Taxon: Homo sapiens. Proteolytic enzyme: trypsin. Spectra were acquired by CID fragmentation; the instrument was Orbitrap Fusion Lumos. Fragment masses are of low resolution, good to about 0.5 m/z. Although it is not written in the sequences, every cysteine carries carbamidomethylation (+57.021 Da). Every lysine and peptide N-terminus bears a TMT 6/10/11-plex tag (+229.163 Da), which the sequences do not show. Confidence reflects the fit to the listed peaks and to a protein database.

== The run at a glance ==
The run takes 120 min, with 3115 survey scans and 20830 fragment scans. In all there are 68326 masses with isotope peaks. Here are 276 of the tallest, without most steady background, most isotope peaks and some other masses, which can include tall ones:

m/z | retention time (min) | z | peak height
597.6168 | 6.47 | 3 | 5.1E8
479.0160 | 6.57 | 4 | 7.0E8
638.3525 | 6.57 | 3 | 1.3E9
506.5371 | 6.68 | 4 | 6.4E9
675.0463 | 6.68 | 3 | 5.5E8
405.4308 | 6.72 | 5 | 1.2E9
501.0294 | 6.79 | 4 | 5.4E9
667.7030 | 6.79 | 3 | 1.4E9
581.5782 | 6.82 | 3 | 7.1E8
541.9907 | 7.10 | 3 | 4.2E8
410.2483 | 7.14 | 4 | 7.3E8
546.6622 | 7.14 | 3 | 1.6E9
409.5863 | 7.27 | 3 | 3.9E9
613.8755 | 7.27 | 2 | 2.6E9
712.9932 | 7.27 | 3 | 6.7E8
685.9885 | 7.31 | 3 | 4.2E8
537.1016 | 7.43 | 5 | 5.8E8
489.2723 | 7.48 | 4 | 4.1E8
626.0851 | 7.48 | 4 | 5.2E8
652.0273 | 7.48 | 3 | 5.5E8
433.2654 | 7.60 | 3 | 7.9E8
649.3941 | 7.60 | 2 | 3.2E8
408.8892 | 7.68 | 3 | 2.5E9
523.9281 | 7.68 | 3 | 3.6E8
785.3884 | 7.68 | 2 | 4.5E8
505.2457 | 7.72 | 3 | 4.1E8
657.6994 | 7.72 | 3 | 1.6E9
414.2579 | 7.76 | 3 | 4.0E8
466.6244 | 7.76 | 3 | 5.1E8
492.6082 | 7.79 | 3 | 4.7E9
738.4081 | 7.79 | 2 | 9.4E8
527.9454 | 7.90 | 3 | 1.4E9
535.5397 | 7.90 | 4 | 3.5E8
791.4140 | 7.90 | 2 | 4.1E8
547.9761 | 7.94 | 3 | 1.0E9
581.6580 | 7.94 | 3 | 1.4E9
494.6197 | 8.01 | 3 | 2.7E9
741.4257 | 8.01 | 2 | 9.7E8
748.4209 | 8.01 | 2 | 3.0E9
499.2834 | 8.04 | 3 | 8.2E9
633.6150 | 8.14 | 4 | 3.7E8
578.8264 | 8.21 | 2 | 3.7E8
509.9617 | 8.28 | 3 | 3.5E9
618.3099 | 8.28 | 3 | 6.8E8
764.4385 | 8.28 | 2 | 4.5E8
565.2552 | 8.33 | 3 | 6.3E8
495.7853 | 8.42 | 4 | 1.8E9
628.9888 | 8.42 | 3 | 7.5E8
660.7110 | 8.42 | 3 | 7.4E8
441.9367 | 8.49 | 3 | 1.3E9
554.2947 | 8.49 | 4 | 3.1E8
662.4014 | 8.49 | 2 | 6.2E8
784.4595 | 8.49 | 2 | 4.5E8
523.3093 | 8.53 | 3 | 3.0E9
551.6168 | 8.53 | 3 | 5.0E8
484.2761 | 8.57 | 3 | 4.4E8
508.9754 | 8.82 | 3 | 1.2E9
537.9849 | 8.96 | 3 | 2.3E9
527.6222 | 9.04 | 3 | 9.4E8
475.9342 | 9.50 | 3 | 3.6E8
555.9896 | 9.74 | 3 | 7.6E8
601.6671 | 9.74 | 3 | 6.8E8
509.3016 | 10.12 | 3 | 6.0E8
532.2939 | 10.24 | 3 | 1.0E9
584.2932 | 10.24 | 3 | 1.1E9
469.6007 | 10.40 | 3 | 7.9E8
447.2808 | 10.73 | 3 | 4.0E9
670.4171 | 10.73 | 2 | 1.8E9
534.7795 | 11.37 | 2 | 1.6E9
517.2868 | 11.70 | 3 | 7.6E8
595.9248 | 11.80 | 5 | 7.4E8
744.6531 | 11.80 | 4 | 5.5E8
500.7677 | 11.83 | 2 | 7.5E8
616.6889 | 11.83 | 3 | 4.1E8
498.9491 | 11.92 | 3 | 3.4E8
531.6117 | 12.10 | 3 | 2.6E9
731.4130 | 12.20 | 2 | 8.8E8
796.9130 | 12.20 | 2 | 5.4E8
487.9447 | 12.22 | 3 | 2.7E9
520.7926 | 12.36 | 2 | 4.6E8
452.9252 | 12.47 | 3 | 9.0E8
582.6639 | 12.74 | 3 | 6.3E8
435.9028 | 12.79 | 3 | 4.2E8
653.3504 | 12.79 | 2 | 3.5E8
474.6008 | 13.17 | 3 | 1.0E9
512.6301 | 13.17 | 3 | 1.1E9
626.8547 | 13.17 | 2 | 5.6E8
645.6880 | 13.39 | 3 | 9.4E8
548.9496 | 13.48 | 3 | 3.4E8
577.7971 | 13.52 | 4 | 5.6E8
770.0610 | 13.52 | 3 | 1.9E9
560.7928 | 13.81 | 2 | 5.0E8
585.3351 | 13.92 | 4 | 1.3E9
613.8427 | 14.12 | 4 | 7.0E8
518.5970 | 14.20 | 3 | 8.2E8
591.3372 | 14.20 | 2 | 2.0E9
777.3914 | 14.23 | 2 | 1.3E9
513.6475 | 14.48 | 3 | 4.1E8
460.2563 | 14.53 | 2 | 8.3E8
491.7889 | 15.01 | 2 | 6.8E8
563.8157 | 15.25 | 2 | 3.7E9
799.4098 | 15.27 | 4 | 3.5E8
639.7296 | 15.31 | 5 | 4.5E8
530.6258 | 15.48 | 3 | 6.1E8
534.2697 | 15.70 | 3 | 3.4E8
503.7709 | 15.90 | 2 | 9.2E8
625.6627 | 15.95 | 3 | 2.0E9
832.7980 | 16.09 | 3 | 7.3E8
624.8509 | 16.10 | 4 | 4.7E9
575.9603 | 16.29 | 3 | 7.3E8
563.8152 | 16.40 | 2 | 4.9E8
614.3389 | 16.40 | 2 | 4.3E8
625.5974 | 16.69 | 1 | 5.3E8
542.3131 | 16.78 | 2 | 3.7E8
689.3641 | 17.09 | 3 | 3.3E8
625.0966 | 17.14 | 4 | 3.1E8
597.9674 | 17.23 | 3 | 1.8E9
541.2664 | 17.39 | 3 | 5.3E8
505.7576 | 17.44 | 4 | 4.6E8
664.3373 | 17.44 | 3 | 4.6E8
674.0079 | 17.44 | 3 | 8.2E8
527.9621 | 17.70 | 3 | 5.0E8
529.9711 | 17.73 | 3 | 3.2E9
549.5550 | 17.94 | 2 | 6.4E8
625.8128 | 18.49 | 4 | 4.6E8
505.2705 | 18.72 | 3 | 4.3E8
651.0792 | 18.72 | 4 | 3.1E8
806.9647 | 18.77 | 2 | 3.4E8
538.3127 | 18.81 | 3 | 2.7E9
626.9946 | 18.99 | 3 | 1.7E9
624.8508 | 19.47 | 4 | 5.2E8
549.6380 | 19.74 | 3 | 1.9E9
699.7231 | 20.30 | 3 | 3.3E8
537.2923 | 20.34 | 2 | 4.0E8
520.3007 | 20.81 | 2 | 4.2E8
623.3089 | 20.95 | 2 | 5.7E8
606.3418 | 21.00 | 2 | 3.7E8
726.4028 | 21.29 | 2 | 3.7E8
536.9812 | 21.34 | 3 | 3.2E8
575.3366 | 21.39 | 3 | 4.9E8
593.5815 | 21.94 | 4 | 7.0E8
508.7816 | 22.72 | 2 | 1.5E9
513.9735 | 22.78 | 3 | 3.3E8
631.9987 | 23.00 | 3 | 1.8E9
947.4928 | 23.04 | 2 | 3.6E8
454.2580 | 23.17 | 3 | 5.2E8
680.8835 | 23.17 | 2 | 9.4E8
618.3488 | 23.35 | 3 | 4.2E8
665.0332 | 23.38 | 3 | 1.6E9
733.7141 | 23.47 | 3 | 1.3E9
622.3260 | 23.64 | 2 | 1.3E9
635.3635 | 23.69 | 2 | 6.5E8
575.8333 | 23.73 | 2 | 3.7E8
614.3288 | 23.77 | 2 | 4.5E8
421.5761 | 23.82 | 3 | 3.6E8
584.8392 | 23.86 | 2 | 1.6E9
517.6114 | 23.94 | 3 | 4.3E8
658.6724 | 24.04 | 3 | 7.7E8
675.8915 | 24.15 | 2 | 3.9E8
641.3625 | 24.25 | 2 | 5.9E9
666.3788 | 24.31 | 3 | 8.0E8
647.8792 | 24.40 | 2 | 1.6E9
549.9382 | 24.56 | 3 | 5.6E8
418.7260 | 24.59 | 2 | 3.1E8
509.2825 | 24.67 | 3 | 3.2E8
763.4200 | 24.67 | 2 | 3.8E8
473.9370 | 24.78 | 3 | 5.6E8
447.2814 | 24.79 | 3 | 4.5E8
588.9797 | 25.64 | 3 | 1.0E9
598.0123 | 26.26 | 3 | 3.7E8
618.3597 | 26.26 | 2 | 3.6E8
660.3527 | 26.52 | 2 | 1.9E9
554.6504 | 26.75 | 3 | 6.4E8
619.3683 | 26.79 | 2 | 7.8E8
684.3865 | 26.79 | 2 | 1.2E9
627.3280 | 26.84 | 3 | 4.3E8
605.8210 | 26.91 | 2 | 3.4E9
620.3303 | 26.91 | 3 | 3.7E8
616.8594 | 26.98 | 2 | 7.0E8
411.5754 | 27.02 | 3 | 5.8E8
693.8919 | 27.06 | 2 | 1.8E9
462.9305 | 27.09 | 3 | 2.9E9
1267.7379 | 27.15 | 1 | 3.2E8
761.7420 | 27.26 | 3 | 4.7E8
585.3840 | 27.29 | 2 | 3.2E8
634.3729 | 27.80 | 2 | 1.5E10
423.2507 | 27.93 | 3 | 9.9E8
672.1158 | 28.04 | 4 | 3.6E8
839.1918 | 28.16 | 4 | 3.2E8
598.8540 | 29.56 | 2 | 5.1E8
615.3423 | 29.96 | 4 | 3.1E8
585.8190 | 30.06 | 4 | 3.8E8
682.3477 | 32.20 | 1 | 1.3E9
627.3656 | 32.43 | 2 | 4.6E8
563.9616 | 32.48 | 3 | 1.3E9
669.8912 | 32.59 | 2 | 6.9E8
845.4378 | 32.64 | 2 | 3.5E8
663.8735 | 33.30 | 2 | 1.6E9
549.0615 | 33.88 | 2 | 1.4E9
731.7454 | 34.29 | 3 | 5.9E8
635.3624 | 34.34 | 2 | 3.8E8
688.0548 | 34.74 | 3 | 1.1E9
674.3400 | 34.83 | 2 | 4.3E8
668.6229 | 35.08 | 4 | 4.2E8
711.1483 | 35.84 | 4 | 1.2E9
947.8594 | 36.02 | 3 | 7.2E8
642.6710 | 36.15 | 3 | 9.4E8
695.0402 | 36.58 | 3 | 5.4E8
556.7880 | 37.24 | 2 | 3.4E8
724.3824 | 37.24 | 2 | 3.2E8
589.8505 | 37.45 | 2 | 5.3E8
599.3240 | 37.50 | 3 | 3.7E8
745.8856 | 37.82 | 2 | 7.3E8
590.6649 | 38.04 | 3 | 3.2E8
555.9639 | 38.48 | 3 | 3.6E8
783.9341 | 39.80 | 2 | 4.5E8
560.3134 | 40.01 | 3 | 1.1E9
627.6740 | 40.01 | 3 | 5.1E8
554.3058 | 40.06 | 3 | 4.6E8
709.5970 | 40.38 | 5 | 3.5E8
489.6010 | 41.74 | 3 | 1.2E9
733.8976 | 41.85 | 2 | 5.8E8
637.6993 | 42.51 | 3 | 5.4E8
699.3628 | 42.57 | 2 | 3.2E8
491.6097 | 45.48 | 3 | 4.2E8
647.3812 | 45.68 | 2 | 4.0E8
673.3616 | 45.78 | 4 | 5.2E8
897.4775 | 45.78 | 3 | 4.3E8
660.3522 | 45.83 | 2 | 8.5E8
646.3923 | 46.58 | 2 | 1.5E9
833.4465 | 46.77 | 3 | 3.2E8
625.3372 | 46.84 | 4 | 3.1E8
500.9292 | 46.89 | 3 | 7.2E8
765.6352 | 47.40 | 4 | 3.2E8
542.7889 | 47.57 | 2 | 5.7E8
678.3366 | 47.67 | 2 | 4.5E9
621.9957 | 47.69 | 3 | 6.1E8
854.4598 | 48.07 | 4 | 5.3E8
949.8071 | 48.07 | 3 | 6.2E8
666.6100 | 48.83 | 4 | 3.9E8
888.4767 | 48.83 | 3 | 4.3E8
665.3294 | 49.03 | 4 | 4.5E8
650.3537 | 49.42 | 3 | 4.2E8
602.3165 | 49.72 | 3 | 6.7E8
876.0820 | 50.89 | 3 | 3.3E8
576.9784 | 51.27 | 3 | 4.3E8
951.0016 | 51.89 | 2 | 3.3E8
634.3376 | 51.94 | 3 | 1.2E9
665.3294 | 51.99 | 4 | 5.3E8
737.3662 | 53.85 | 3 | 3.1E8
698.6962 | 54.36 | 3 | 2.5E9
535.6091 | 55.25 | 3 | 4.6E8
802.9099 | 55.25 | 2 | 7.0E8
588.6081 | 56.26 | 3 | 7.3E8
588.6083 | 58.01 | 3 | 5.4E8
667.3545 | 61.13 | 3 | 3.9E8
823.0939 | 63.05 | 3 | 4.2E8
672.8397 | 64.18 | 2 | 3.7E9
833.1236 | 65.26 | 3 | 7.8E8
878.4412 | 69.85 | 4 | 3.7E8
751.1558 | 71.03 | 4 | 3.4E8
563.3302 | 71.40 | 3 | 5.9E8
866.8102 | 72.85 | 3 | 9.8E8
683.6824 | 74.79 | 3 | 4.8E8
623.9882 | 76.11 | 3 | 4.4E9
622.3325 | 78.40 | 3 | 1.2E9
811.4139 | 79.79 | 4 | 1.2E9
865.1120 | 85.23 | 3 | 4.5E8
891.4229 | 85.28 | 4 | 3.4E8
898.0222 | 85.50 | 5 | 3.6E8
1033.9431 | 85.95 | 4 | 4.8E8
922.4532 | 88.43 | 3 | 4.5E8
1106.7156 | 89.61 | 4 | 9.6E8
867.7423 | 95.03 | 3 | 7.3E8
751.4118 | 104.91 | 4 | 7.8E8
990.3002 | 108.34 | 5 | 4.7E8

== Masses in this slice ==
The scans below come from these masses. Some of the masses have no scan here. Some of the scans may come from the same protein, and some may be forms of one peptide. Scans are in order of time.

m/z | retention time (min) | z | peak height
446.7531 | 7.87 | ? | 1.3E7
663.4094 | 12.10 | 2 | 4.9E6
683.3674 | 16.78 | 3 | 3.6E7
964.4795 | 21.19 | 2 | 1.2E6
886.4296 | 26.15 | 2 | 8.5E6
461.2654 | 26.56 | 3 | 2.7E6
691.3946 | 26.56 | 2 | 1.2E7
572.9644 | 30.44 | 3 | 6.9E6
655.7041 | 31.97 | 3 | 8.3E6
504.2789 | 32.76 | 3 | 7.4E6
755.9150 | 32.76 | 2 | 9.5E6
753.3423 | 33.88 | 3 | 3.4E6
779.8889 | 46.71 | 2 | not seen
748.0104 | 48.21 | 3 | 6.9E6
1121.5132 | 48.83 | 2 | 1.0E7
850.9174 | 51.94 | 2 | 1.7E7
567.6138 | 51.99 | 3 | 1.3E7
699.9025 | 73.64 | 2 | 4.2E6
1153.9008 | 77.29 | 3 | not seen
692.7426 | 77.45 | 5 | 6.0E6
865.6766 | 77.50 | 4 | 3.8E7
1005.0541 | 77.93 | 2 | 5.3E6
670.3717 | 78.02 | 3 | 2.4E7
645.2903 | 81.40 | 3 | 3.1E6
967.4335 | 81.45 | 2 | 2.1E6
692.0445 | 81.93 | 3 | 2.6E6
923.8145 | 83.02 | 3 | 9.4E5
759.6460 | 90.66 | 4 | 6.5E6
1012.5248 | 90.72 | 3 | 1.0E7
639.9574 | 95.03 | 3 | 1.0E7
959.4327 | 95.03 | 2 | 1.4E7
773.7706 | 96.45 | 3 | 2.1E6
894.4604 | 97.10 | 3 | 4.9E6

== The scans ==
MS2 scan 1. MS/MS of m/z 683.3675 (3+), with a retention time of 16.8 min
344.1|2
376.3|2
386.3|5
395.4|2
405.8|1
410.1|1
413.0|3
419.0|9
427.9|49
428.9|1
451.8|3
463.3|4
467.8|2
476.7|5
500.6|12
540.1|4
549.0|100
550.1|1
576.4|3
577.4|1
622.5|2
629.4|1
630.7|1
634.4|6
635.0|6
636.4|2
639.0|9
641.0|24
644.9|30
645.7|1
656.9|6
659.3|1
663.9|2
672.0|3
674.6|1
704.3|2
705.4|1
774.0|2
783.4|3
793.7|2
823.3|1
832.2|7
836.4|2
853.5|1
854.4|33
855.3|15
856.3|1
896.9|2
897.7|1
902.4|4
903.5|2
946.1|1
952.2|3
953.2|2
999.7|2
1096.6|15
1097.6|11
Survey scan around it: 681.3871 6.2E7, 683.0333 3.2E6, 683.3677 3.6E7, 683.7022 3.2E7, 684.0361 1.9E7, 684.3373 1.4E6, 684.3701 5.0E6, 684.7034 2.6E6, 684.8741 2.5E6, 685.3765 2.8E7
Explained peaks: b_6-H3PO4++ = 427.9, y_6++ = 451.8, y_2 = 463.3, y_7++ = 500.6, y_8++ = 549.0, y_3 = 576.4, y_3 13C = 577.4, b_9++ = 622.5, y_9++ = 639.0, y_13++ = 832.2, b_6-H3PO4 = 854.4, b_6-H3PO4 13C = 855.3, y_6 = 902.4, y_6 13C = 903.5, y_7 = 999.7, y_8 = 1096.6, y_8 13C = 1097.6
Possible identities: {"RPSNST(+79.97)PPPTQLSK": "50%", "RPSNS(+79.97)TPPPTQLSK": "25%", "RPS(+79.97)NSTPPPTQLSK": "20%"}
The peaks do not settle the modification site.
Protein: Serine/threonine-protein phosphatase 2A 56 kDa regulatory subunit delta isoform (PPP2R5D, Q14738)

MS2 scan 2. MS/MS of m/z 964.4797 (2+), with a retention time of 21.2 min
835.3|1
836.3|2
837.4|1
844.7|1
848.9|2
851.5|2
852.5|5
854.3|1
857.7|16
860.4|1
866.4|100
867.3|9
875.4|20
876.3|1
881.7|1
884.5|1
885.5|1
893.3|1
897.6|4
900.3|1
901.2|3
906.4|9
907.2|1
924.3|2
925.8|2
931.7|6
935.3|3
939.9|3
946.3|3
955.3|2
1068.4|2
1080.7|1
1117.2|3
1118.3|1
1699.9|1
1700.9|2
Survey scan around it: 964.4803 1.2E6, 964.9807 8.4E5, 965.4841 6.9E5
Explained peaks: b_5-H3PO4 = 837.4, b_5 = 935.3
Possible identities: {"RQS(+79.97)S(+79.97)SRFNLSK": "60%", "RQS(+79.97)SS(+79.97)RFNLSK": "10%", "RQSS(+79.97)S(+79.97)RFNLSK": "10%", "something else": "20%"}
The peaks do not settle the modification site.
Protein: Serine/threonine-protein phosphatase 2A 56 kDa regulatory subunit delta isoform (PPP2R5D, Q14738), if the peptide is right

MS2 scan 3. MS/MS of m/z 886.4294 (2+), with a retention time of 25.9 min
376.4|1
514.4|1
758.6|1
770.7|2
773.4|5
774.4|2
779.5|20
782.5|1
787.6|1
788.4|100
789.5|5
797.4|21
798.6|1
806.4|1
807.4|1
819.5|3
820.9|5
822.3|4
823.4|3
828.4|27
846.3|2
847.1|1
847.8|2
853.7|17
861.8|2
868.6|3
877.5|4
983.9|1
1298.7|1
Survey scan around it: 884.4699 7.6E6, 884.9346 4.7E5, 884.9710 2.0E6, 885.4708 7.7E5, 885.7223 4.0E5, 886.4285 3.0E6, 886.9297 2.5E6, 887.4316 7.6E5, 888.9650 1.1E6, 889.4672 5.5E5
Explained peaks: y_1 = 376.4, b_3-H3PO4 = 514.4, y_5-H3PO4 = 819.5, prec-H2O++ = 877.5, b_9-H3PO4 = 1298.7
Possible identities: {"QS(+79.97)SSRFNLS(+79.97)K": "30%", "QSS(+79.97)SRFNLS(+79.97)K": "25%", "QSSS(+79.97)RFNLS(+79.97)K": "15%", "QS(+79.97)SS(+79.97)RFNLSK": "10%", "something else": "20%"}
The peaks do not settle the modification site.
Protein: Serine/threonine-protein phosphatase 2A 56 kDa regulatory subunit delta isoform (PPP2R5D, Q14738), if the peptide is right

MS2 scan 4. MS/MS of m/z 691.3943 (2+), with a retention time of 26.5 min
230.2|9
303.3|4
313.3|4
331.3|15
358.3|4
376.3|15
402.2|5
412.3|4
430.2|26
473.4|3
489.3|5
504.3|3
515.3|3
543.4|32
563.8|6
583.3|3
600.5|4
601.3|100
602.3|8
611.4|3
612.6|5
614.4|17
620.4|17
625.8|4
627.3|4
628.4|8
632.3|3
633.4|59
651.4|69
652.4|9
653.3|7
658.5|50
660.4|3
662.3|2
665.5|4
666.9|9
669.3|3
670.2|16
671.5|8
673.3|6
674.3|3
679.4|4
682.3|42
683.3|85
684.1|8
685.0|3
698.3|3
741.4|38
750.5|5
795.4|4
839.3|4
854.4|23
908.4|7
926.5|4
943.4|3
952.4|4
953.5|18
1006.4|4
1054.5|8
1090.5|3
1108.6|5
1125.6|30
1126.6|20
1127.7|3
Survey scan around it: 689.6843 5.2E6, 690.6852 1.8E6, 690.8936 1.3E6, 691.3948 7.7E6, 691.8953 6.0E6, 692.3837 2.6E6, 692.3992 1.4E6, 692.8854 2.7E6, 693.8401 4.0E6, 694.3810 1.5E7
Explained peaks: a_1 = 303.3, b_1 = 331.3, y_1-H2O = 358.3, y_1 = 376.3, a_2 = 402.2, b_2-H2O = 412.3, b_2 = 430.2, y_2 = 504.3, a_3 = 515.3, b_3 = 543.4, y_3 = 601.3, y_3 13C = 602.3, b_4 = 614.4, prec-H2O++ = 682.3, y_5-H3PO4 = 741.4
Possible identities: {"TVLAS(+79.97)PQK": "99%"}
Protein: S-adenosylmethionine decarboxylase proenzyme (AMD1, P17707)

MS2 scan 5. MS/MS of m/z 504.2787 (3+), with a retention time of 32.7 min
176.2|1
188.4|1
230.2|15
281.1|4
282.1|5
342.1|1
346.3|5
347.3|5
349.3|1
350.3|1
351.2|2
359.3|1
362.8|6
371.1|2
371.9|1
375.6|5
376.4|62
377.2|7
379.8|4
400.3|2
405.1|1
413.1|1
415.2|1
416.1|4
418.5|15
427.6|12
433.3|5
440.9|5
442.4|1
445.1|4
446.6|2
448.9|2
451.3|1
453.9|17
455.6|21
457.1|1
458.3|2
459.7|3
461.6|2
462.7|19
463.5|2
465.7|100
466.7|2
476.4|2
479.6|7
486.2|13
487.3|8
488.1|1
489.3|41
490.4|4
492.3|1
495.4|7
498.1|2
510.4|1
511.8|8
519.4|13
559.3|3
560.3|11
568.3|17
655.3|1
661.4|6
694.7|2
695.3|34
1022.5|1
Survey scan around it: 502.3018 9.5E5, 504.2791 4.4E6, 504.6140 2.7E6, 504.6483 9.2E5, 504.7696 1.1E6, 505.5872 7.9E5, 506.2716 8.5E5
Explained peaks: y_1 = 376.4, y_5++ = 379.8, b_7-H3PO4++ = 427.6, b_8-H3PO4++ or y_7-H3PO4++ = 462.7, y_2 or b_3 = 489.3, b_9-H3PO4++ = 519.4, b_9-H2O++ = 559.3, y_3 = 560.3, b_4-H2O or b_9++ = 568.3, b_5-H3PO4 = 655.3, y_4 = 661.4
Possible identities: {"TSAPS(+79.97)PTALK": "90%", "TS(+79.97)APSPTALK": "5%"}
The peaks do not settle the modification site.
Protein: Enhancer of polycomb homolog 2 (EPC2, Q52LR7)

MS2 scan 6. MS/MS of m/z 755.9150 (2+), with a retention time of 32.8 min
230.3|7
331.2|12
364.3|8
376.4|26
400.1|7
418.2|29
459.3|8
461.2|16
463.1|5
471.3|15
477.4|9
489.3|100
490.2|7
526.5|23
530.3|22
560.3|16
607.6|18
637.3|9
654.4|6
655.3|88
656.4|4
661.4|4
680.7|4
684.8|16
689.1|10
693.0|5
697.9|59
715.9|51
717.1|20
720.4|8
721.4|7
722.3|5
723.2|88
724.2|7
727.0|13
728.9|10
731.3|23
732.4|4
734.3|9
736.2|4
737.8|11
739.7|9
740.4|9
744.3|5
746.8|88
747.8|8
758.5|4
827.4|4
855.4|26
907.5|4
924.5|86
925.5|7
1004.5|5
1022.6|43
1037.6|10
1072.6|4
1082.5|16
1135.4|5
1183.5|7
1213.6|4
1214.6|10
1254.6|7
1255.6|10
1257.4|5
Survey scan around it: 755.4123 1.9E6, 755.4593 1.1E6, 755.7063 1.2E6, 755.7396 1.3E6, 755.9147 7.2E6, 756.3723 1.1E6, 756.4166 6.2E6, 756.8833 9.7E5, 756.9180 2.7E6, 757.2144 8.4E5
The same neutral mass as scan 5, at another charge and at about the same time. Shared peaks include scan 5's y_1, y_3 and y_4.
Explained peaks: b_1 = 331.2, y_1 = 376.4, b_2-H2O = 400.1, b_2 = 418.2, a_3 = 461.2, b_3-H2O or y_2-H2O = 471.3, b_3 or y_2 = 489.3, y_3 = 560.3, b_5-H3PO4 = 655.3, b_5-H3PO4 13C = 656.4, y_4 = 661.4, y_5-H2O = 740.4, prec-H2O++ = 746.8, y_5 = 758.5, y_6-H3PO4 = 827.4, y_6-H2O = 907.5, b_8-H3PO4 or y_7-H3PO4 = 924.5, y_7 = 1022.6, b_9-H3PO4 = 1037.6, y_9-H3PO4 = 1082.5
Possible identities: {"TSAPS(+79.97)PTALK": "95%"}
Protein: Enhancer of polycomb homolog 2 (EPC2, Q52LR7)

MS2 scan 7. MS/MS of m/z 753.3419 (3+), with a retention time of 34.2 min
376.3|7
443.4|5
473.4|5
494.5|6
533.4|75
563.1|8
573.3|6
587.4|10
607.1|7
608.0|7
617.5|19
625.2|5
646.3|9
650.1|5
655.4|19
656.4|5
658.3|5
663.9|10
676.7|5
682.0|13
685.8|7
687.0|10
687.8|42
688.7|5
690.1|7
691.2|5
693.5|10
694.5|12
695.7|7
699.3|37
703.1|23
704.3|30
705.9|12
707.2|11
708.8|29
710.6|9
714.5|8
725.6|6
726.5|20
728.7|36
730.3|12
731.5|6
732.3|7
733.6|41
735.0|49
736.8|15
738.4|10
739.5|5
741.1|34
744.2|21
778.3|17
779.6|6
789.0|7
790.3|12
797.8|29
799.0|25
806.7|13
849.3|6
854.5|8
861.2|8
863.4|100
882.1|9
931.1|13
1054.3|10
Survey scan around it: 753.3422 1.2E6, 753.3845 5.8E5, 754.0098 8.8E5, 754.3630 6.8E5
Explained peaks: y_5 = 533.4, b_10++ = 617.5, y_6 = 646.3, b_12-H3PO4++ = 685.8, b_11++ = 699.3, y_7 = 703.1, b_5-H2O = 707.2, b_12++ = 735.0, b_13++ = 778.3, y_8 = 790.3, b_14-H2O++ = 797.8, b_14++ = 806.7, b_15-H2O++ = 854.5, y_9 = 861.2, b_15++ = 863.4
Possible identities: {"SSSM(+15.99)SS(+79.97)LTGAYASGIPSSSR": "30%", "SSSM(+15.99)S(+79.97)SLTGAYASGIPSSSR": "10%", "SSS(+79.97)M(+15.99)SSLTGAYASGIPSSSR": "10%", "SSSM(+15.99)SSLT(+79.97)GAYASGIPSSSR": "10%", "something else": "40%"}
The peaks do not settle the modification site.
Protein: Nuclear envelope pore membrane protein POM 121 (POM121, Q96HA1), if the peptide is right

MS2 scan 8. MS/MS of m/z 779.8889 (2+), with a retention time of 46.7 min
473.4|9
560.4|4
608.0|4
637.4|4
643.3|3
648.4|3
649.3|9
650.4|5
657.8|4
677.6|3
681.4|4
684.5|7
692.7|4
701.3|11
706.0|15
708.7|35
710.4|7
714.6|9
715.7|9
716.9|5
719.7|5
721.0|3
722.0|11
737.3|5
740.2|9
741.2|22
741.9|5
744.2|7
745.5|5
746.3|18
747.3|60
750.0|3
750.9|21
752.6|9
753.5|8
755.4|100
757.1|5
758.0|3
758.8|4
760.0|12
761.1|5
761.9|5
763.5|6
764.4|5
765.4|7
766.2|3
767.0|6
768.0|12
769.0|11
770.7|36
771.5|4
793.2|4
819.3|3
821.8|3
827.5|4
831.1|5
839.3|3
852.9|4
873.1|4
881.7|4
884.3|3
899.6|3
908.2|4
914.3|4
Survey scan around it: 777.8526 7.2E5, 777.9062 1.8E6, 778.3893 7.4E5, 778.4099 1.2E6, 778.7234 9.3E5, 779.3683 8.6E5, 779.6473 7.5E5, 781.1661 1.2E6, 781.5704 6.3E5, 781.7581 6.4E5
Explained peaks: none made
Possible identities: no reliable match

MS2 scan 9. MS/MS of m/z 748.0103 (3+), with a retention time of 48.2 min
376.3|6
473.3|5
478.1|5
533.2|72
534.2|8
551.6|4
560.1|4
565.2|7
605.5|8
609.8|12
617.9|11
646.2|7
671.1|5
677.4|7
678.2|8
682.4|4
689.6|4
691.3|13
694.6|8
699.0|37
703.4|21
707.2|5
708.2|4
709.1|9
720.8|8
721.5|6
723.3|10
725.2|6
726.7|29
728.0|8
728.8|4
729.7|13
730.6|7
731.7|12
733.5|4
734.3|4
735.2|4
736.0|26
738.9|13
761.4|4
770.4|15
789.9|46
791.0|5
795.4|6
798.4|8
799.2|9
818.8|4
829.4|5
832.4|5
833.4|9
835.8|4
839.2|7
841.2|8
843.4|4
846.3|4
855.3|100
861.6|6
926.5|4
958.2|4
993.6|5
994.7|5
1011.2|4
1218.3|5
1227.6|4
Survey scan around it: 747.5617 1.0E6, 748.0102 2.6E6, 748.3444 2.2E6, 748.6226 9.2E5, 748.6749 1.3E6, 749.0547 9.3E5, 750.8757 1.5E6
Explained peaks: b_3-H2O = 473.3, y_5 = 533.2, y_5 13C = 534.2, b_10++ = 609.8, y_6 = 646.2, b_11++ or b_5-H2O = 691.3, y_7 = 703.4, b_5 = 709.1, b_13-H3PO4++ = 721.5, b_12++ = 726.7, b_13++ = 770.4, b_14-H2O++ = 789.9, b_14++ = 799.2, y_9-H2O = 843.4, b_15++ = 855.3, b_10 = 1218.3
Possible identities: {"SSSMSS(+79.97)LTGAYASGIPSSSR": "35%", "SSSMSSLT(+79.97)GAYASGIPSSSR": "30%", "SSSMS(+79.97)SLTGAYASGIPSSSR": "10%", "SSS(+79.97)MSSLTGAYASGIPSSSR": "5%", "something else": "20%"}
The peaks do not settle the modification site.
Protein: Nuclear envelope pore membrane protein POM 121 (POM121, Q96HA1), if the peptide is right

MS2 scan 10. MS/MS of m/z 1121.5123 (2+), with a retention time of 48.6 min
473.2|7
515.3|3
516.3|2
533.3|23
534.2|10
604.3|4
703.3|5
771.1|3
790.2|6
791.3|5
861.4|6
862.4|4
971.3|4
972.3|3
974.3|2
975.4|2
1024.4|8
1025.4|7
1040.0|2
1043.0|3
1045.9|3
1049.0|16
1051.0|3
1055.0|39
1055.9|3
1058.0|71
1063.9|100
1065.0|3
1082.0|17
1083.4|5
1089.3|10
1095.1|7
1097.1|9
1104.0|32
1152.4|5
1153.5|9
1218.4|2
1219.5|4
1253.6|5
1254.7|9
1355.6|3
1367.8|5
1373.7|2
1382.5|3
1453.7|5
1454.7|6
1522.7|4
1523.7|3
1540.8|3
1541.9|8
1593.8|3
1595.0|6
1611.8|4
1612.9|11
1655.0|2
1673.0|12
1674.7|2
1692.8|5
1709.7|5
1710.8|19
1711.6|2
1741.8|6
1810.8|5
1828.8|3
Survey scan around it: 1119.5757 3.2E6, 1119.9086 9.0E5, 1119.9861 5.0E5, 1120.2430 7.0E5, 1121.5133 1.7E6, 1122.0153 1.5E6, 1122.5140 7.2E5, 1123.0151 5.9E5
Explained peaks: b_3-H3PO4 = 473.2, y_5-H2O = 515.3, y_5 = 533.3, y_5 13C = 534.2, b_4-H3PO4 = 604.3, y_7 = 703.3, y_8 = 790.2, y_9 = 861.4, y_9 13C = 862.4, b_7-H2O = 971.3, y_10 = 1024.4, y_12 = 1152.4, b_10 = 1218.4, y_13 = 1253.6, y_15 = 1453.7, y_16-H2O = 1522.7, y_16 = 1540.8, b_15-H3PO4 = 1611.8, b_15 = 1709.7, y_18-NH3 = 1741.8, y_19-NH3 = 1828.8
Possible identities: {"S(+79.97)SSMSSLTGAYASGIPSSSR": "60%", "SS(+79.97)SMSSLTGAYASGIPSSSR": "25%", "SSS(+79.97)MSSLTGAYASGIPSSSR": "15%"}
The peaks do not settle the modification site.
Protein: Nuclear envelope pore membrane protein POM 121 (POM121, Q96HA1)

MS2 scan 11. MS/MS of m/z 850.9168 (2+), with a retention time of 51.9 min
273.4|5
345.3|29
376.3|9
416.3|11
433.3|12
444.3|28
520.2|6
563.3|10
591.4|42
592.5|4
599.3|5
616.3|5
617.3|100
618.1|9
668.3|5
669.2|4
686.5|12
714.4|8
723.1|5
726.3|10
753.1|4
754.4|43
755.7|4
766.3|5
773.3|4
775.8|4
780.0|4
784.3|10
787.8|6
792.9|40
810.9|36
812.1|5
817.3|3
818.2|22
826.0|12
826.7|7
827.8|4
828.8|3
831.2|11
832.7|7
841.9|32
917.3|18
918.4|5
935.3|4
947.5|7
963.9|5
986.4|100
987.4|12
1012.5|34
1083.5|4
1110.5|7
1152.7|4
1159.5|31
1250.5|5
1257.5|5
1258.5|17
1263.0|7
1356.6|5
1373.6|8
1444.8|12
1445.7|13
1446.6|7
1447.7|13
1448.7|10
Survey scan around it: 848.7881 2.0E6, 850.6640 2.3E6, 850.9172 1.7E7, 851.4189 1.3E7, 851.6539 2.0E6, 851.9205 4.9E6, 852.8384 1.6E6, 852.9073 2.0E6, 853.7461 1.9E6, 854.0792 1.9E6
Explained peaks: b_1 = 345.3, y_1 = 376.3, a_2 or y_2-NH3 = 416.3, y_2 = 433.3, b_2 = 444.3, y_3 = 520.2, a_3 = 563.3, b_3 = 591.4, b_3 13C = 592.5, y_4-H2O = 599.3, y_4 = 617.3, y_4 13C = 618.1, y_5-H3PO4 = 686.5, a_4 = 726.3, b_4 = 754.4, y_5-H2O = 766.3, y_5 = 784.3, prec-H2O++ = 841.9, b_5 = 917.3, b_5 13C = 918.4, y_6 = 947.5, b_6-H3PO4 = 986.4, b_6-H3PO4 13C = 987.4, y_7-H3PO4 = 1012.5, b_7-H3PO4 = 1083.5, y_7 = 1110.5, y_8-H3PO4 = 1159.5, b_8-H2O = 1250.5, y_8 = 1257.5, y_9-H3PO4 = 1258.5, y_9 = 1356.6
Possible identities: {"DVFYYS(+79.97)PSGK": "99%"}
Protein: Methyl-CpG-binding domain protein 3 (MBD3, O95983)

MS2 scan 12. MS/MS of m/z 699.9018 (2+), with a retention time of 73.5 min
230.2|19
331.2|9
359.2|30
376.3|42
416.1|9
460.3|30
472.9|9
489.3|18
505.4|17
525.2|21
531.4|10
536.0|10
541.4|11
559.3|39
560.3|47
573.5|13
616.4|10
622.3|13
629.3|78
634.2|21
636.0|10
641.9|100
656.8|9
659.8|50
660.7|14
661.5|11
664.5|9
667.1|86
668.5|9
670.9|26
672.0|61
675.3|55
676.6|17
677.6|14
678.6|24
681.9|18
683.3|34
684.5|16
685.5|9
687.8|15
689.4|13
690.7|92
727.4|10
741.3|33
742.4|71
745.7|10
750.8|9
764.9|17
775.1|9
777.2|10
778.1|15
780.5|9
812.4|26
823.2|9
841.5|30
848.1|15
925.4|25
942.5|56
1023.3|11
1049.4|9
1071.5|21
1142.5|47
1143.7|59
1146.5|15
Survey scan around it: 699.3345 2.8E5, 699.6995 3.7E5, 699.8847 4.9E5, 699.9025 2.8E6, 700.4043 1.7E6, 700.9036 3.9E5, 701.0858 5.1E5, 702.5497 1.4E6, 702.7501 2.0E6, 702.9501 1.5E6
Explained peaks: a_1 = 331.2, b_1 or y_1-NH3 = 359.2, y_1 = 376.3, b_2 = 460.3, y_2 = 489.3, b_3-H2O = 541.4, b_3 = 559.3, y_3 = 560.3, y_4-H3PO4 = 629.3, prec-H2O++ = 690.7, y_4 = 727.4, y_5-H3PO4 = 742.4, b_6-H3PO4 = 812.4, y_6-H3PO4 = 841.5, y_7-H3PO4 = 942.5
Possible identities: {"ETVLS(+79.97)ALK": "99%"}
Protein: Nuclear envelope pore membrane protein POM 121 (POM121, Q96HA1) (or a close relative)

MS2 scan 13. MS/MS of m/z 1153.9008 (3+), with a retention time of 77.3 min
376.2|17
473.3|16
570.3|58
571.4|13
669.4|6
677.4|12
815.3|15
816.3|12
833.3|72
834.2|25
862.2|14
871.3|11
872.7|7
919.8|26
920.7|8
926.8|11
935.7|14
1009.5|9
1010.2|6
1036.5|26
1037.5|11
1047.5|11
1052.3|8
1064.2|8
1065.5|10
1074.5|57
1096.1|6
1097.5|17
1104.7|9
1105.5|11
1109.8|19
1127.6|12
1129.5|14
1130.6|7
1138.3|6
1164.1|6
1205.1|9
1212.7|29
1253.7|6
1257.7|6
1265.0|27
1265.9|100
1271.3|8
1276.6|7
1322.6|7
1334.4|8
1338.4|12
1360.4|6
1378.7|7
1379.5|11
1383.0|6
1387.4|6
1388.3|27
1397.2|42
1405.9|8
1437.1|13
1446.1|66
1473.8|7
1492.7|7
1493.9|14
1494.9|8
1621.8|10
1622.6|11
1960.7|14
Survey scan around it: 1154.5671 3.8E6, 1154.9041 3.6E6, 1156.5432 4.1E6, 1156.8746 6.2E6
Explained peaks: y_1 = 376.2, y_2 = 473.3, y_3 = 570.3, y_3 13C = 571.4, y_4 = 669.4, b_4 = 677.4, b_6-H3PO4 = 833.3, b_6-H3PO4 13C = 834.2, b_12-H3PO4++ = 871.3, b_12++ = 919.8, b_13-H3PO4++ = 935.7, y_7 = 1036.5, y_7 13C = 1037.5, y_14++ = 1047.5, b_15++ = 1097.5, b_17++ = 1212.7, b_9 = 1253.7, y_18++ = 1265.0, b_19++ = 1322.6, y_10-NH3 = 1378.7, b_21-NH3++ or b_21-H2O++ = 1437.1, b_21++ = 1446.1, y_11 = 1492.7, b_23-H3PO4++ = 1493.9, y_12 = 1621.8, y_12 13C = 1622.6
Possible identities: {"ENGFSS(+79.97)PPQIKDEPEDDGYFVPPK": "70%", "ENGFS(+79.97)SPPQIKDEPEDDGYFVPPK": "30%"}
The peaks do not settle the modification site.
Protein: DNA topoisomerase 1 (TOP1, P11387)

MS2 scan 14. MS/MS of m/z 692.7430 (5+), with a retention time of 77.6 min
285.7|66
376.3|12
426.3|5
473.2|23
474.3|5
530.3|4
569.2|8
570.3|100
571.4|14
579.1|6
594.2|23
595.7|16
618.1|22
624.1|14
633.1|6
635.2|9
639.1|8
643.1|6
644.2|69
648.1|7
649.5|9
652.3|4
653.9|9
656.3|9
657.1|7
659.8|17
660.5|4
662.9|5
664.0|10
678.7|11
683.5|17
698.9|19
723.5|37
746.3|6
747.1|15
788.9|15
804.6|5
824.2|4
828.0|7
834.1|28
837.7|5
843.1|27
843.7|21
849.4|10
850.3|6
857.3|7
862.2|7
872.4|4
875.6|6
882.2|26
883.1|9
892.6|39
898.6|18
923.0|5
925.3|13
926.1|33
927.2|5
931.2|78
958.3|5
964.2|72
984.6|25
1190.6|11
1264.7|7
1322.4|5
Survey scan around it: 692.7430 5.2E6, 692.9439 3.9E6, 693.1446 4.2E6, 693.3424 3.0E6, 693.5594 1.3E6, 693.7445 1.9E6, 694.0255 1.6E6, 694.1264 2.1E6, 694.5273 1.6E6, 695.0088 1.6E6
Explained peaks: y_3++ = 285.7, y_1 = 376.3, y_2 or b_2 = 473.2, b_3 = 530.3, y_3 = 570.3, y_3 13C = 571.4, y_4-NH3 = 652.3, b_5-H2O = 746.3, y_11++ = 747.1, y_18+++ = 843.7, b_6 = 931.2, b_13++ = 984.6, b_19++ = 1322.4
Possible identities: {"ENGFSS(+79.97)PPQIKDEPEDDGYFVPPK": "65%", "ENGFS(+79.97)SPPQIKDEPEDDGYFVPPK": "20%"}
The peaks do not settle the modification site.
Protein: DNA topoisomerase 1 (TOP1, P11387)

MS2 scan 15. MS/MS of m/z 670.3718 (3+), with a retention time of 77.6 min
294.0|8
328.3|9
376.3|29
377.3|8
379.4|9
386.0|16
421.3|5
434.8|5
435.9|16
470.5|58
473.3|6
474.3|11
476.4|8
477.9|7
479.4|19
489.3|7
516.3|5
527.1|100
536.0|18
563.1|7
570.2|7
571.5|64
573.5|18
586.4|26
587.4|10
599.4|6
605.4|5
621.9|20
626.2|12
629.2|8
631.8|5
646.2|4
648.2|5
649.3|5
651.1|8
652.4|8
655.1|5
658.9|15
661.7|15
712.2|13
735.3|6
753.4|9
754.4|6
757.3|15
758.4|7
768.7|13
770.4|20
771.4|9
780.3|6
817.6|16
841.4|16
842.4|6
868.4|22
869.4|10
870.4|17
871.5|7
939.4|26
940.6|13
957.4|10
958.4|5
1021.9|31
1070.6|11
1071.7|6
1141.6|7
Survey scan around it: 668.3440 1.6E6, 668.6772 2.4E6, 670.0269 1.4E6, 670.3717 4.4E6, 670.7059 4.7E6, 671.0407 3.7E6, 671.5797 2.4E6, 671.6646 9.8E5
Explained peaks: y_4-H3PO4++ = 328.3, y_1 = 376.3, y_1 13C = 377.3, b_5++ = 379.4, y_6-H3PO4++ = 421.3, y_5++ = 434.8, b_6++ = 435.9, b_7-H2O++ or y_6++ = 470.5, y_7-H3PO4++ = 477.9, b_7++ = 479.4, y_2 = 489.3, b_3 = 516.3, y_7++ or b_8-H2O++ = 527.1, b_8++ = 536.0, y_8++ = 570.2, b_9++ = 571.5, y_3 = 586.4, y_3 13C = 587.4, b_4 or b_10++ = 629.2, b_11++ or b_12-H3PO4++ = 712.2, y_4-H2O = 735.3, y_4 = 753.4, b_5 = 757.3, b_5 13C = 758.4, b_13-H3PO4++ = 768.7, y_5-H3PO4 = 770.4, y_5-H3PO4 13C = 771.4, b_13++ = 817.6, y_6-H3PO4 = 841.4, y_6-H3PO4 13C = 842.4, y_5 = 868.4, y_5 13C = 869.4, b_6 = 870.4, b_6 13C = 871.5, y_6 = 939.4, y_6 13C = 940.6, b_7 = 957.4, b_7 13C = 958.4, b_8 = 1070.6, b_8 13C = 1071.7, b_9 = 1141.6
Possible identities: {"AQSLQLSLADS(+79.97)PLK": "99%"}
Protein: Coiled-coil domain-containing protein 71 (CCDC71, Q8IV32)

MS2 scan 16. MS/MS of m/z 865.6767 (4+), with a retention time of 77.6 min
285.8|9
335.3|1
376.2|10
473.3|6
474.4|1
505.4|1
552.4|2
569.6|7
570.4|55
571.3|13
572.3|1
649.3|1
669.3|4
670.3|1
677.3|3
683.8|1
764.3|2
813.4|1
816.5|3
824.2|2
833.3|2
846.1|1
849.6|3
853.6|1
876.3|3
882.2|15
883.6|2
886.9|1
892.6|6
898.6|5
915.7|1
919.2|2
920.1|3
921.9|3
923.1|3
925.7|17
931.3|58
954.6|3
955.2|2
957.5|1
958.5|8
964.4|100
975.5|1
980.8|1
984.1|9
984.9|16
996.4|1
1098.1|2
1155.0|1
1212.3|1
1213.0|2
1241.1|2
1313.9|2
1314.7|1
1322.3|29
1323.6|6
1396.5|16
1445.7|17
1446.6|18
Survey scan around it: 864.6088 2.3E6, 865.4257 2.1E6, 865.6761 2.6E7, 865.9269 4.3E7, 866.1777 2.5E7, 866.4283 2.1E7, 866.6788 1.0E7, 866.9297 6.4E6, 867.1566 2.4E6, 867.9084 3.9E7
Explained peaks: y_3++ = 285.8, y_1 = 376.2, y_2 = 473.3, y_2 13C = 474.4, y_3 = 570.4, y_3 13C = 571.3, y_4 = 669.3, y_4 13C = 670.3, b_4 = 677.3, y_5 = 816.5, b_6-H3PO4 = 833.3, b_12++ = 920.1, b_6 = 931.3, b_14-H3PO4++ = 984.1, b_13++ = 984.9, b_18++ = 1241.1, b_20++ or b_21-H3PO4++ = 1396.5, b_21++ or b_22-H3PO4++ = 1445.7
Possible identities: {"ENGFSS(+79.97)PPQIKDEPEDDGYFVPPK": "95%", "ENGFS(+79.97)SPPQIKDEPEDDGYFVPPK": "5%"}
The peaks do not settle the modification site.
Protein: DNA topoisomerase 1 (TOP1, P11387)

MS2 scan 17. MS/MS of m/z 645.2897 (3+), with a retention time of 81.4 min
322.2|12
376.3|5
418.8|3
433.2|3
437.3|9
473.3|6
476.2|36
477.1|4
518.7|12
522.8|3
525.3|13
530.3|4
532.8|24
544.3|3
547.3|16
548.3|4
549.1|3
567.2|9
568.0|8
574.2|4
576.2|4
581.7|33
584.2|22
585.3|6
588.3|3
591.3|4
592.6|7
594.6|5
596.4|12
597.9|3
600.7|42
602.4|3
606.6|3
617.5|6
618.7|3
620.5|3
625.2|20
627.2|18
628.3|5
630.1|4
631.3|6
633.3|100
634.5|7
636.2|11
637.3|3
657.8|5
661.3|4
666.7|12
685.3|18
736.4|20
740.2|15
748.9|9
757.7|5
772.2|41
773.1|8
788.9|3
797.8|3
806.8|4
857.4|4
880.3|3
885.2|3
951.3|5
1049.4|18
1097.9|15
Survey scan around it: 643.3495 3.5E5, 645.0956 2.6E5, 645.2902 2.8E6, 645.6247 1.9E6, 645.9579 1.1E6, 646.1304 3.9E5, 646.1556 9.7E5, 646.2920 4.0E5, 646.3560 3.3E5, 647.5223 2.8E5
Explained peaks: y_2 = 322.2, y_3 = 437.3, b_7-H3PO4++ = 476.2, b_7++ = 525.3, b_8-H3PO4++ = 532.8, y_4-NH3 = 567.2, y_9++ = 574.2, b_9-H3PO4++ = 576.2, b_8++ = 581.7, y_4 = 584.2, y_4 13C = 585.3, b_4-H2O = 602.4, b_4 = 620.5, b_9++ = 625.2, b_10-H3PO4++ = 627.2, y_10++ = 657.8, b_10-H2O++ = 666.7, y_5 = 685.3, b_11-H2O++ = 740.2, y_6 = 772.2, y_6 13C = 773.1, b_12++ = 806.8, b_13++ = 880.3, b_7-H3PO4 = 951.3, b_7 = 1049.4
Possible identities: {"YLGGS(+79.97)M(+15.99)DLSTFDFR": "99%"}
Protein: Methyl-CpG-binding domain protein 3 (MBD3, O95983)

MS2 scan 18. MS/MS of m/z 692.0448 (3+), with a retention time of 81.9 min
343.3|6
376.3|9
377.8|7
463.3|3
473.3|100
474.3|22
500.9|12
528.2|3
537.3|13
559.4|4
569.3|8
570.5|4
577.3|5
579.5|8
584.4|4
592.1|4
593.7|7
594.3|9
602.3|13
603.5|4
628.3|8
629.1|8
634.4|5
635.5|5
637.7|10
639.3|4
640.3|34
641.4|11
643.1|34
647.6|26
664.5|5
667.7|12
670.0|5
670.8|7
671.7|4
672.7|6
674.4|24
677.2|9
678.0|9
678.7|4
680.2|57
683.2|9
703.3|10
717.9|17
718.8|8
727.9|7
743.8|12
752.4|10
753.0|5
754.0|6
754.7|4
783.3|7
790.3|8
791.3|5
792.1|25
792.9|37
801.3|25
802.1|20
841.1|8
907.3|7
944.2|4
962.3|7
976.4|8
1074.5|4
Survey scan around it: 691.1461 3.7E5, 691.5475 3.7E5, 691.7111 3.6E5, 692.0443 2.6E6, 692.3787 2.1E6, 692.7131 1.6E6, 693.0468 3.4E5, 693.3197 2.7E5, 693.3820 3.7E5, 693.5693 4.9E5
Explained peaks: b_1 = 343.3, y_1 = 376.3, y_2 = 473.3, y_2 13C = 474.3, y_7++ = 500.9, b_9-H3PO4++ = 537.3, b_3 = 569.3, b_9-H2O++ = 577.3, y_9-H3PO4++ = 592.1, b_10-H3PO4++ = 594.3, y_3 = 602.3, b_11-H3PO4++ = 637.7, b_4 = 640.3, b_4 13C = 641.4, b_10++ = 643.1, y_4 = 703.3, y_11++ = 717.9, b_13-H3PO4++ = 752.4, y_5 = 790.3, y_5 13C = 791.3, b_13-H2O++ = 792.9, b_13++ or b_14-H3PO4++ = 801.3, b_14-H2O++ = 841.1, b_8 = 1074.5
Possible identities: {"LPEAPGLS(+79.97)PLSTEPK": "99%"}
Protein: DNA polymerase zeta catalytic subunit (REV3L, O60673)

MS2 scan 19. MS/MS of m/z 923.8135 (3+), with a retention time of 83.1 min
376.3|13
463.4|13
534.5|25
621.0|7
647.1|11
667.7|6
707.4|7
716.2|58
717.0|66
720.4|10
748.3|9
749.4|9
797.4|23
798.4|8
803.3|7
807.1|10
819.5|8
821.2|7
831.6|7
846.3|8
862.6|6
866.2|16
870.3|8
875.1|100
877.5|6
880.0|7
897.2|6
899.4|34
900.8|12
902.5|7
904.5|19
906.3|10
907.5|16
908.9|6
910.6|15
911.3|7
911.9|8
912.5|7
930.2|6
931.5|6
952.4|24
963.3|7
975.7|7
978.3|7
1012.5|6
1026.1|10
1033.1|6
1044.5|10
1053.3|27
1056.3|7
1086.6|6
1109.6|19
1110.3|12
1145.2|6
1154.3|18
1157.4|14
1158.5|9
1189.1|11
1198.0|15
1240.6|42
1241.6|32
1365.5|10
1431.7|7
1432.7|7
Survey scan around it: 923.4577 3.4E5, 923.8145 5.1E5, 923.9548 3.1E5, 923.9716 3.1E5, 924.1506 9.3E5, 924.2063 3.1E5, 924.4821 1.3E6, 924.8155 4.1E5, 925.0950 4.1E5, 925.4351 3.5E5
Explained peaks: y_1 = 376.3, y_2 = 463.4, y_3 = 534.5, y_4 = 647.1, y_11++ = 667.7, y_12-H2O++ = 707.4, y_12++ = 716.2, y_5 = 748.3, y_13++ = 807.1, y_6 = 819.5, b_6 = 930.2, b_14-H2O++ = 931.5, b_7 = 1044.5, b_18-H2O++ = 1109.6, b_19-H2O++ = 1145.2, b_19++ = 1154.3, b_8 = 1157.4, b_8 13C = 1158.5, b_9-H3PO4 = 1240.6, b_9-H3PO4 13C = 1241.6, y_12 = 1431.7, y_12 13C = 1432.7
Possible identities: {"QAEMLQNLT(+79.97)PPPSYAATIASK": "70%", "QAEMLQNLTPPPS(+79.97)YAATIASK": "20%", "QAEMLQNLTPPPSYAAT(+79.97)IASK": "5%"}
The peaks do not settle the modification site.
Protein: Krueppel-like factor 5 (KLF5, Q13887)

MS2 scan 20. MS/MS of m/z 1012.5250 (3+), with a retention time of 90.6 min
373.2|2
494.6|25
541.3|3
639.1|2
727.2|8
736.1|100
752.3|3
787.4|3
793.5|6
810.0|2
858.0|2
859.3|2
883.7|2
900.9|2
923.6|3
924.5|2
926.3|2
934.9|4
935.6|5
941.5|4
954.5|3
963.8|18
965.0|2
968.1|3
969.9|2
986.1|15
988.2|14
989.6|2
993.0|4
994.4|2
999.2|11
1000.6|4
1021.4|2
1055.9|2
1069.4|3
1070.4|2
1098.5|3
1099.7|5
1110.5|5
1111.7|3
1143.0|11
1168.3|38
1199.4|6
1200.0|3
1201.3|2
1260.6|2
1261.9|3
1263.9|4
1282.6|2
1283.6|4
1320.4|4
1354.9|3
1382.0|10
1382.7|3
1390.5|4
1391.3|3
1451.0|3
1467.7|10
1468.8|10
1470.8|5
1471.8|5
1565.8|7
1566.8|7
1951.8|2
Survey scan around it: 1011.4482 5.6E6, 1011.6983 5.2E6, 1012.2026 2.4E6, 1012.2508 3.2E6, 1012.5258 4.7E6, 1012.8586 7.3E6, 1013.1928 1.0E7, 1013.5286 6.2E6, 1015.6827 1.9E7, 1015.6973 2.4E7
Explained peaks: y_3 = 373.2, y_7++ = 494.6, b_3-H3PO4 = 541.3, b_3 = 639.1, y_12-H2O++ or y_20-H2O+++ = 727.2, y_12++ = 736.1, b_4 = 752.3, y_5 = 787.4, y_13++ = 793.5, y_14++ = 858.0, y_16++ = 934.9, b_7-H3PO4 = 941.5, y_17++ = 963.8, y_18++ = 999.2, b_7-H2O = 1021.4, y_19++ = 1055.9, b_8 = 1110.5, y_21++ = 1143.0, y_22++ = 1199.4, y_10 = 1260.6, y_23++ = 1263.9, y_24++ = 1320.4, b_24-H3PO4++ = 1382.0, b_13-H3PO4 = 1467.7, b_13-H3PO4 13C = 1468.8, y_12 = 1470.8, y_12 13C = 1471.8, b_13 = 1565.8, b_13 13C = 1566.8
Possible identities: {"S(+79.97)LELSSLAGPGEDPLSADSLGKPTR": "98%"}
Protein: Phosphatidylinositol-3,5-bisphosphate 3-phosphatase MTMR3 (MTMR3, Q13615)

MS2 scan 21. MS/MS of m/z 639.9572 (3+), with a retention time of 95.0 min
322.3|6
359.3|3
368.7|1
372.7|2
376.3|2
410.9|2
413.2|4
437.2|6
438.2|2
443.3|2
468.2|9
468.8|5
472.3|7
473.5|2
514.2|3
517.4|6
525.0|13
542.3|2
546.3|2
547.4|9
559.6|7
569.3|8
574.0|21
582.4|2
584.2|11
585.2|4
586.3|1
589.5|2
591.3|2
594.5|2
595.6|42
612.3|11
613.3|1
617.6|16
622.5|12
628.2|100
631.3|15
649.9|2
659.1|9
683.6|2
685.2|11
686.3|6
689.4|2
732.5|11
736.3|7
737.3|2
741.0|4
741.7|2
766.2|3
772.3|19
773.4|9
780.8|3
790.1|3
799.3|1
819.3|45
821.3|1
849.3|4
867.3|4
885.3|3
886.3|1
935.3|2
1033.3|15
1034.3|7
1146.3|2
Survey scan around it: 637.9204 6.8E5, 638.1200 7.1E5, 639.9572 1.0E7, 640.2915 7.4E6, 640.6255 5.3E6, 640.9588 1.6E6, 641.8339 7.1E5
Compared with scan 17, this peptide measures about 16.00 Da lighter. The peaks in common include that scan's y_2, y_3, y_4, y_5 and y_6. Moved by the same mass, divided by the ion's charge: scan 17's b_7 to 1033.3, b_7++ to 517.4, b_8++ to 574.0, b_9++ to 617.6.
Explained peaks: y_2 = 322.3, y_3 = 437.2, y_3 13C = 438.2, b_7-H3PO4++ = 468.2, b_7++ = 517.4, b_8-H3PO4++ = 525.0, b_8++ = 574.0, y_4 = 584.2, y_4 13C = 585.2, b_9++ = 617.6, y_5 = 685.2, y_5 13C = 686.3, b_11-H2O++ = 732.5, y_6 = 772.3, y_6 13C = 773.4, y_7 = 885.3, y_7 13C = 886.3, b_7-H3PO4 = 935.3, b_7 = 1033.3, b_7 13C = 1034.3
Possible identities: {"YLGGS(+79.97)MDLSTFDFR": "90%"}
Protein: Methyl-CpG-binding domain protein 3 (MBD3, O95983)

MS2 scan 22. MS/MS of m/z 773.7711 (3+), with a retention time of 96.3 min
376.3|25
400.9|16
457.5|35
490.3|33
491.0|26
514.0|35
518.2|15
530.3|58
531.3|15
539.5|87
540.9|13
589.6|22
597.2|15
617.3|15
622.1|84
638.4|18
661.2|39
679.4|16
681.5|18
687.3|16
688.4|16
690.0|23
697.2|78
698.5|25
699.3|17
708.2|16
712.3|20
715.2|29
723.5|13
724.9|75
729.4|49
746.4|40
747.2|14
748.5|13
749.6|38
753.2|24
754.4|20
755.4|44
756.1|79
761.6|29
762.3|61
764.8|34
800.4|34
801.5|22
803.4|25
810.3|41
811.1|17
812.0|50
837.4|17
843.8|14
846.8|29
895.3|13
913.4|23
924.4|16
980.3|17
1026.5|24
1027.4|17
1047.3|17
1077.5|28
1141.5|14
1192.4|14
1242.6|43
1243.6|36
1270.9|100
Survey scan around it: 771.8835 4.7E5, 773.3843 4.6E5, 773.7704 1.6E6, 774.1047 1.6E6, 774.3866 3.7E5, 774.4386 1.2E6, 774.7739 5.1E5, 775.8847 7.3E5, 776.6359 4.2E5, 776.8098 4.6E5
Explained peaks: y_1 = 376.3, y_8-H3PO4++ = 490.3, y_3 = 530.3, y_3 13C = 531.3, y_8++ = 539.5, y_9-H3PO4++ = 540.9, y_9++ = 589.6, b_9++ = 622.1, y_10-H2O++ = 638.4, b_4 = 687.3, b_11-H2O++ = 690.0, y_4 = 697.2, y_5-H3PO4 = 712.3, b_12-H2O++ = 746.4, b_12++ = 755.4, b_5 = 800.4, b_5 13C = 801.5, y_5 = 810.3, y_5 13C = 811.1, b_13++ = 812.0, b_6 = 913.4, y_7 = 980.3, b_7 = 1026.5, b_7 13C = 1027.4, y_8 = 1077.5, b_8 = 1141.5, b_9 = 1242.6, b_9 13C = 1243.6
Possible identities: {"ETQVILLDTPGIIS(+79.97)PGK": "99%"}
Protein: GTPase Era, mitochondrial (ERAL1, O75616)

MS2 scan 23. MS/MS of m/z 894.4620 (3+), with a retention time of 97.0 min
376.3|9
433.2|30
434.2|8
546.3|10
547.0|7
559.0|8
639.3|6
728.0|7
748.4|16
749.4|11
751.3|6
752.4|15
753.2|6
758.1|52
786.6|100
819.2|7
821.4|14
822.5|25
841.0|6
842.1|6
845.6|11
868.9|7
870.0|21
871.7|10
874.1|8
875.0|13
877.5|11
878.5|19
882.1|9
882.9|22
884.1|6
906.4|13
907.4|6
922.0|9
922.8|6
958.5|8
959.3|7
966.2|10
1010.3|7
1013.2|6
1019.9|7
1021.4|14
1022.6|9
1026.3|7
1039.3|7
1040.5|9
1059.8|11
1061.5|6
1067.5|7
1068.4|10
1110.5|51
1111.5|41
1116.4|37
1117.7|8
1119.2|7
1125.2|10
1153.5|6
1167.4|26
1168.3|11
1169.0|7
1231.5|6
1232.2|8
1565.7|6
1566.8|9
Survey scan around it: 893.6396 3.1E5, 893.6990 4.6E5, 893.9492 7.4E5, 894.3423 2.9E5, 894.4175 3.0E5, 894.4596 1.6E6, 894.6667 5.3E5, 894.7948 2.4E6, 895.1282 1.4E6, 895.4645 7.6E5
Relative to scan 20, the neutral mass is about 354.19 Da lighter. Shared peaks include that scan's b_3, b_4, b_8 and b_13. Moved by the same mass, divided by the ion's charge: scan 20's y_5 to 433.2 (y_2 here), y_10 to 906.4 (y_7 here), y_16++ to 758.1 (y_13++ here), y_17++ to 786.6 (y_14++ here), y_19++ to 878.5 (y_16++ here).
Explained peaks: y_1 = 376.3, y_2 = 433.2, y_2 13C = 434.2, y_3 = 546.3, b_3 = 639.3, y_5 = 748.4, b_4 = 752.4, b_4 13C = 753.2, y_13++ = 758.1, y_14++ = 786.6, b_5-H2O = 821.4, y_16++ = 878.5, b_16-H3PO4++ = 882.9, y_7 = 906.4, y_7 13C = 907.4, y_17++ = 922.0, b_17-H2O++ = 958.5, b_7-H2O = 1021.4, b_7 = 1039.3, b_19++ = 1068.4, b_8 = 1110.5, b_8 13C = 1111.5, y_9 or b_20-H2O++ = 1116.4, b_20++ = 1125.2, b_21++ = 1153.5, b_9 = 1167.4, b_9 13C = 1168.3, y_10 = 1231.5, b_13 = 1565.7
Possible identities: {"S(+79.97)LELSSLAGPGEDPLSADSLGK": "95%"}
Protein: Phosphatidylinositol-3,5-bisphosphate 3-phosphatase MTMR3 (MTMR3, Q13615)

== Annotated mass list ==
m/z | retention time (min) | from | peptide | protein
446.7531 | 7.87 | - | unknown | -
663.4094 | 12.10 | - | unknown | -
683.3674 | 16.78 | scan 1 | RPSNST(+79.97)PPPTQLSK (site uncertain) | PPP2R5D
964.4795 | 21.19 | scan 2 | RQS(+79.97)S(+79.97)SRFNLSK (uncertain) | PPP2R5D, if the peptide is right
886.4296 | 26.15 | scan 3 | QS(+79.97)SSRFNLS(+79.97)K (only a guess) | PPP2R5D, if the peptide is right
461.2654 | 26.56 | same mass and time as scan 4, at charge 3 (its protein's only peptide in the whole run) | TVLAS(+79.97)PQK | AMD1 (rests on one peptide)
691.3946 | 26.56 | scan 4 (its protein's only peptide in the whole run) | TVLAS(+79.97)PQK | AMD1 (rests on one peptide)
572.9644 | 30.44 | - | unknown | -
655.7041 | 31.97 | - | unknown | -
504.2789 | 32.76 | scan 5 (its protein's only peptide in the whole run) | TSAPS(+79.97)PTALK (site uncertain) | EPC2 (rests on one peptide)
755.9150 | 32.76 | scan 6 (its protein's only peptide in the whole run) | TSAPS(+79.97)PTALK | EPC2 (rests on one peptide)
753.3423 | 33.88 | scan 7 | SSSM(+15.99)SS(+79.97)LTGAYASGIPSSSR (only a guess) | POM121, if the peptide is right
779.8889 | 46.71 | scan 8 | unknown | -
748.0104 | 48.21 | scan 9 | SSSMSS(+79.97)LTGAYASGIPSSSR (only a guess) | POM121, if the peptide is right
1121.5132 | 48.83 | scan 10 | S(+79.97)SSMSSLTGAYASGIPSSSR (site uncertain) | POM121
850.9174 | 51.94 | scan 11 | DVFYYS(+79.97)PSGK | MBD3
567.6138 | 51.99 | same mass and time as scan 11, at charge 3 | DVFYYS(+79.97)PSGK | MBD3
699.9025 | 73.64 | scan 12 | ETVLS(+79.97)ALK | POM121 (or a close relative)
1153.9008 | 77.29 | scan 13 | ENGFSS(+79.97)PPQIKDEPEDDGYFVPPK (site uncertain) | TOP1
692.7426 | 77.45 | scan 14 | ENGFSS(+79.97)PPQIKDEPEDDGYFVPPK (site uncertain) | TOP1
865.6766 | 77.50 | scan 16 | ENGFSS(+79.97)PPQIKDEPEDDGYFVPPK (site uncertain) | TOP1
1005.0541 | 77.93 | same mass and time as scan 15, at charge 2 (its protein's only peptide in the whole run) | AQSLQLSLADS(+79.97)PLK | CCDC71 (rests on one peptide)
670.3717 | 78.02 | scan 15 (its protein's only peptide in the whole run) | AQSLQLSLADS(+79.97)PLK | CCDC71 (rests on one peptide)
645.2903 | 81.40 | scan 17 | YLGGS(+79.97)M(+15.99)DLSTFDFR | MBD3
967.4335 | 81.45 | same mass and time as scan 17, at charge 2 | YLGGS(+79.97)M(+15.99)DLSTFDFR | MBD3
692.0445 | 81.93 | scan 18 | LPEAPGLS(+79.97)PLSTEPK | REV3L
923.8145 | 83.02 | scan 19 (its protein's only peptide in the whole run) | QAEMLQNLT(+79.97)PPPSYAATIASK (site uncertain) | KLF5 (rests on one peptide)
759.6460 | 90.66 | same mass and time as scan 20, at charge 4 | S(+79.97)LELSSLAGPGEDPLSADSLGKPTR | MTMR3
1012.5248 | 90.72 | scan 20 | S(+79.97)LELSSLAGPGEDPLSADSLGKPTR | MTMR3
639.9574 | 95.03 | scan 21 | YLGGS(+79.97)MDLSTFDFR | MBD3
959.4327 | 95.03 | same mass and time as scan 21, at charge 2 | YLGGS(+79.97)MDLSTFDFR | MBD3
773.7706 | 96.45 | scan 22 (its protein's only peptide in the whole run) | ETQVILLDTPGIIS(+79.97)PGK | ERAL1 (rests on one peptide)
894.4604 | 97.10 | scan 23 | S(+79.97)LELSSLAGPGEDPLSADSLGK | MTMR3

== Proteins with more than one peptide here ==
- Scans 10 and 12: 2 peptides of Nuclear envelope pore membrane protein POM 121 (POM121, Q96HA1). These scans cover residues 310-317 and 391-410 of its 1249 residues. 1 of the peptides could also come from a close relative. Scans 7 and 9 may belong here too.
- Scans 11, 17 and 21: 2 peptides of Methyl-CpG-binding domain protein 3 (MBD3, O95983). These scans cover residues 32-41 and 52-65 of its 291 residues.
- Scans 20 and 23: 2 peptides of Phosphatidylinositol-3,5-bisphosphate 3-phosphatase MTMR3 (MTMR3, Q13615). These scans cover residues 647-671 of its 1198 residues.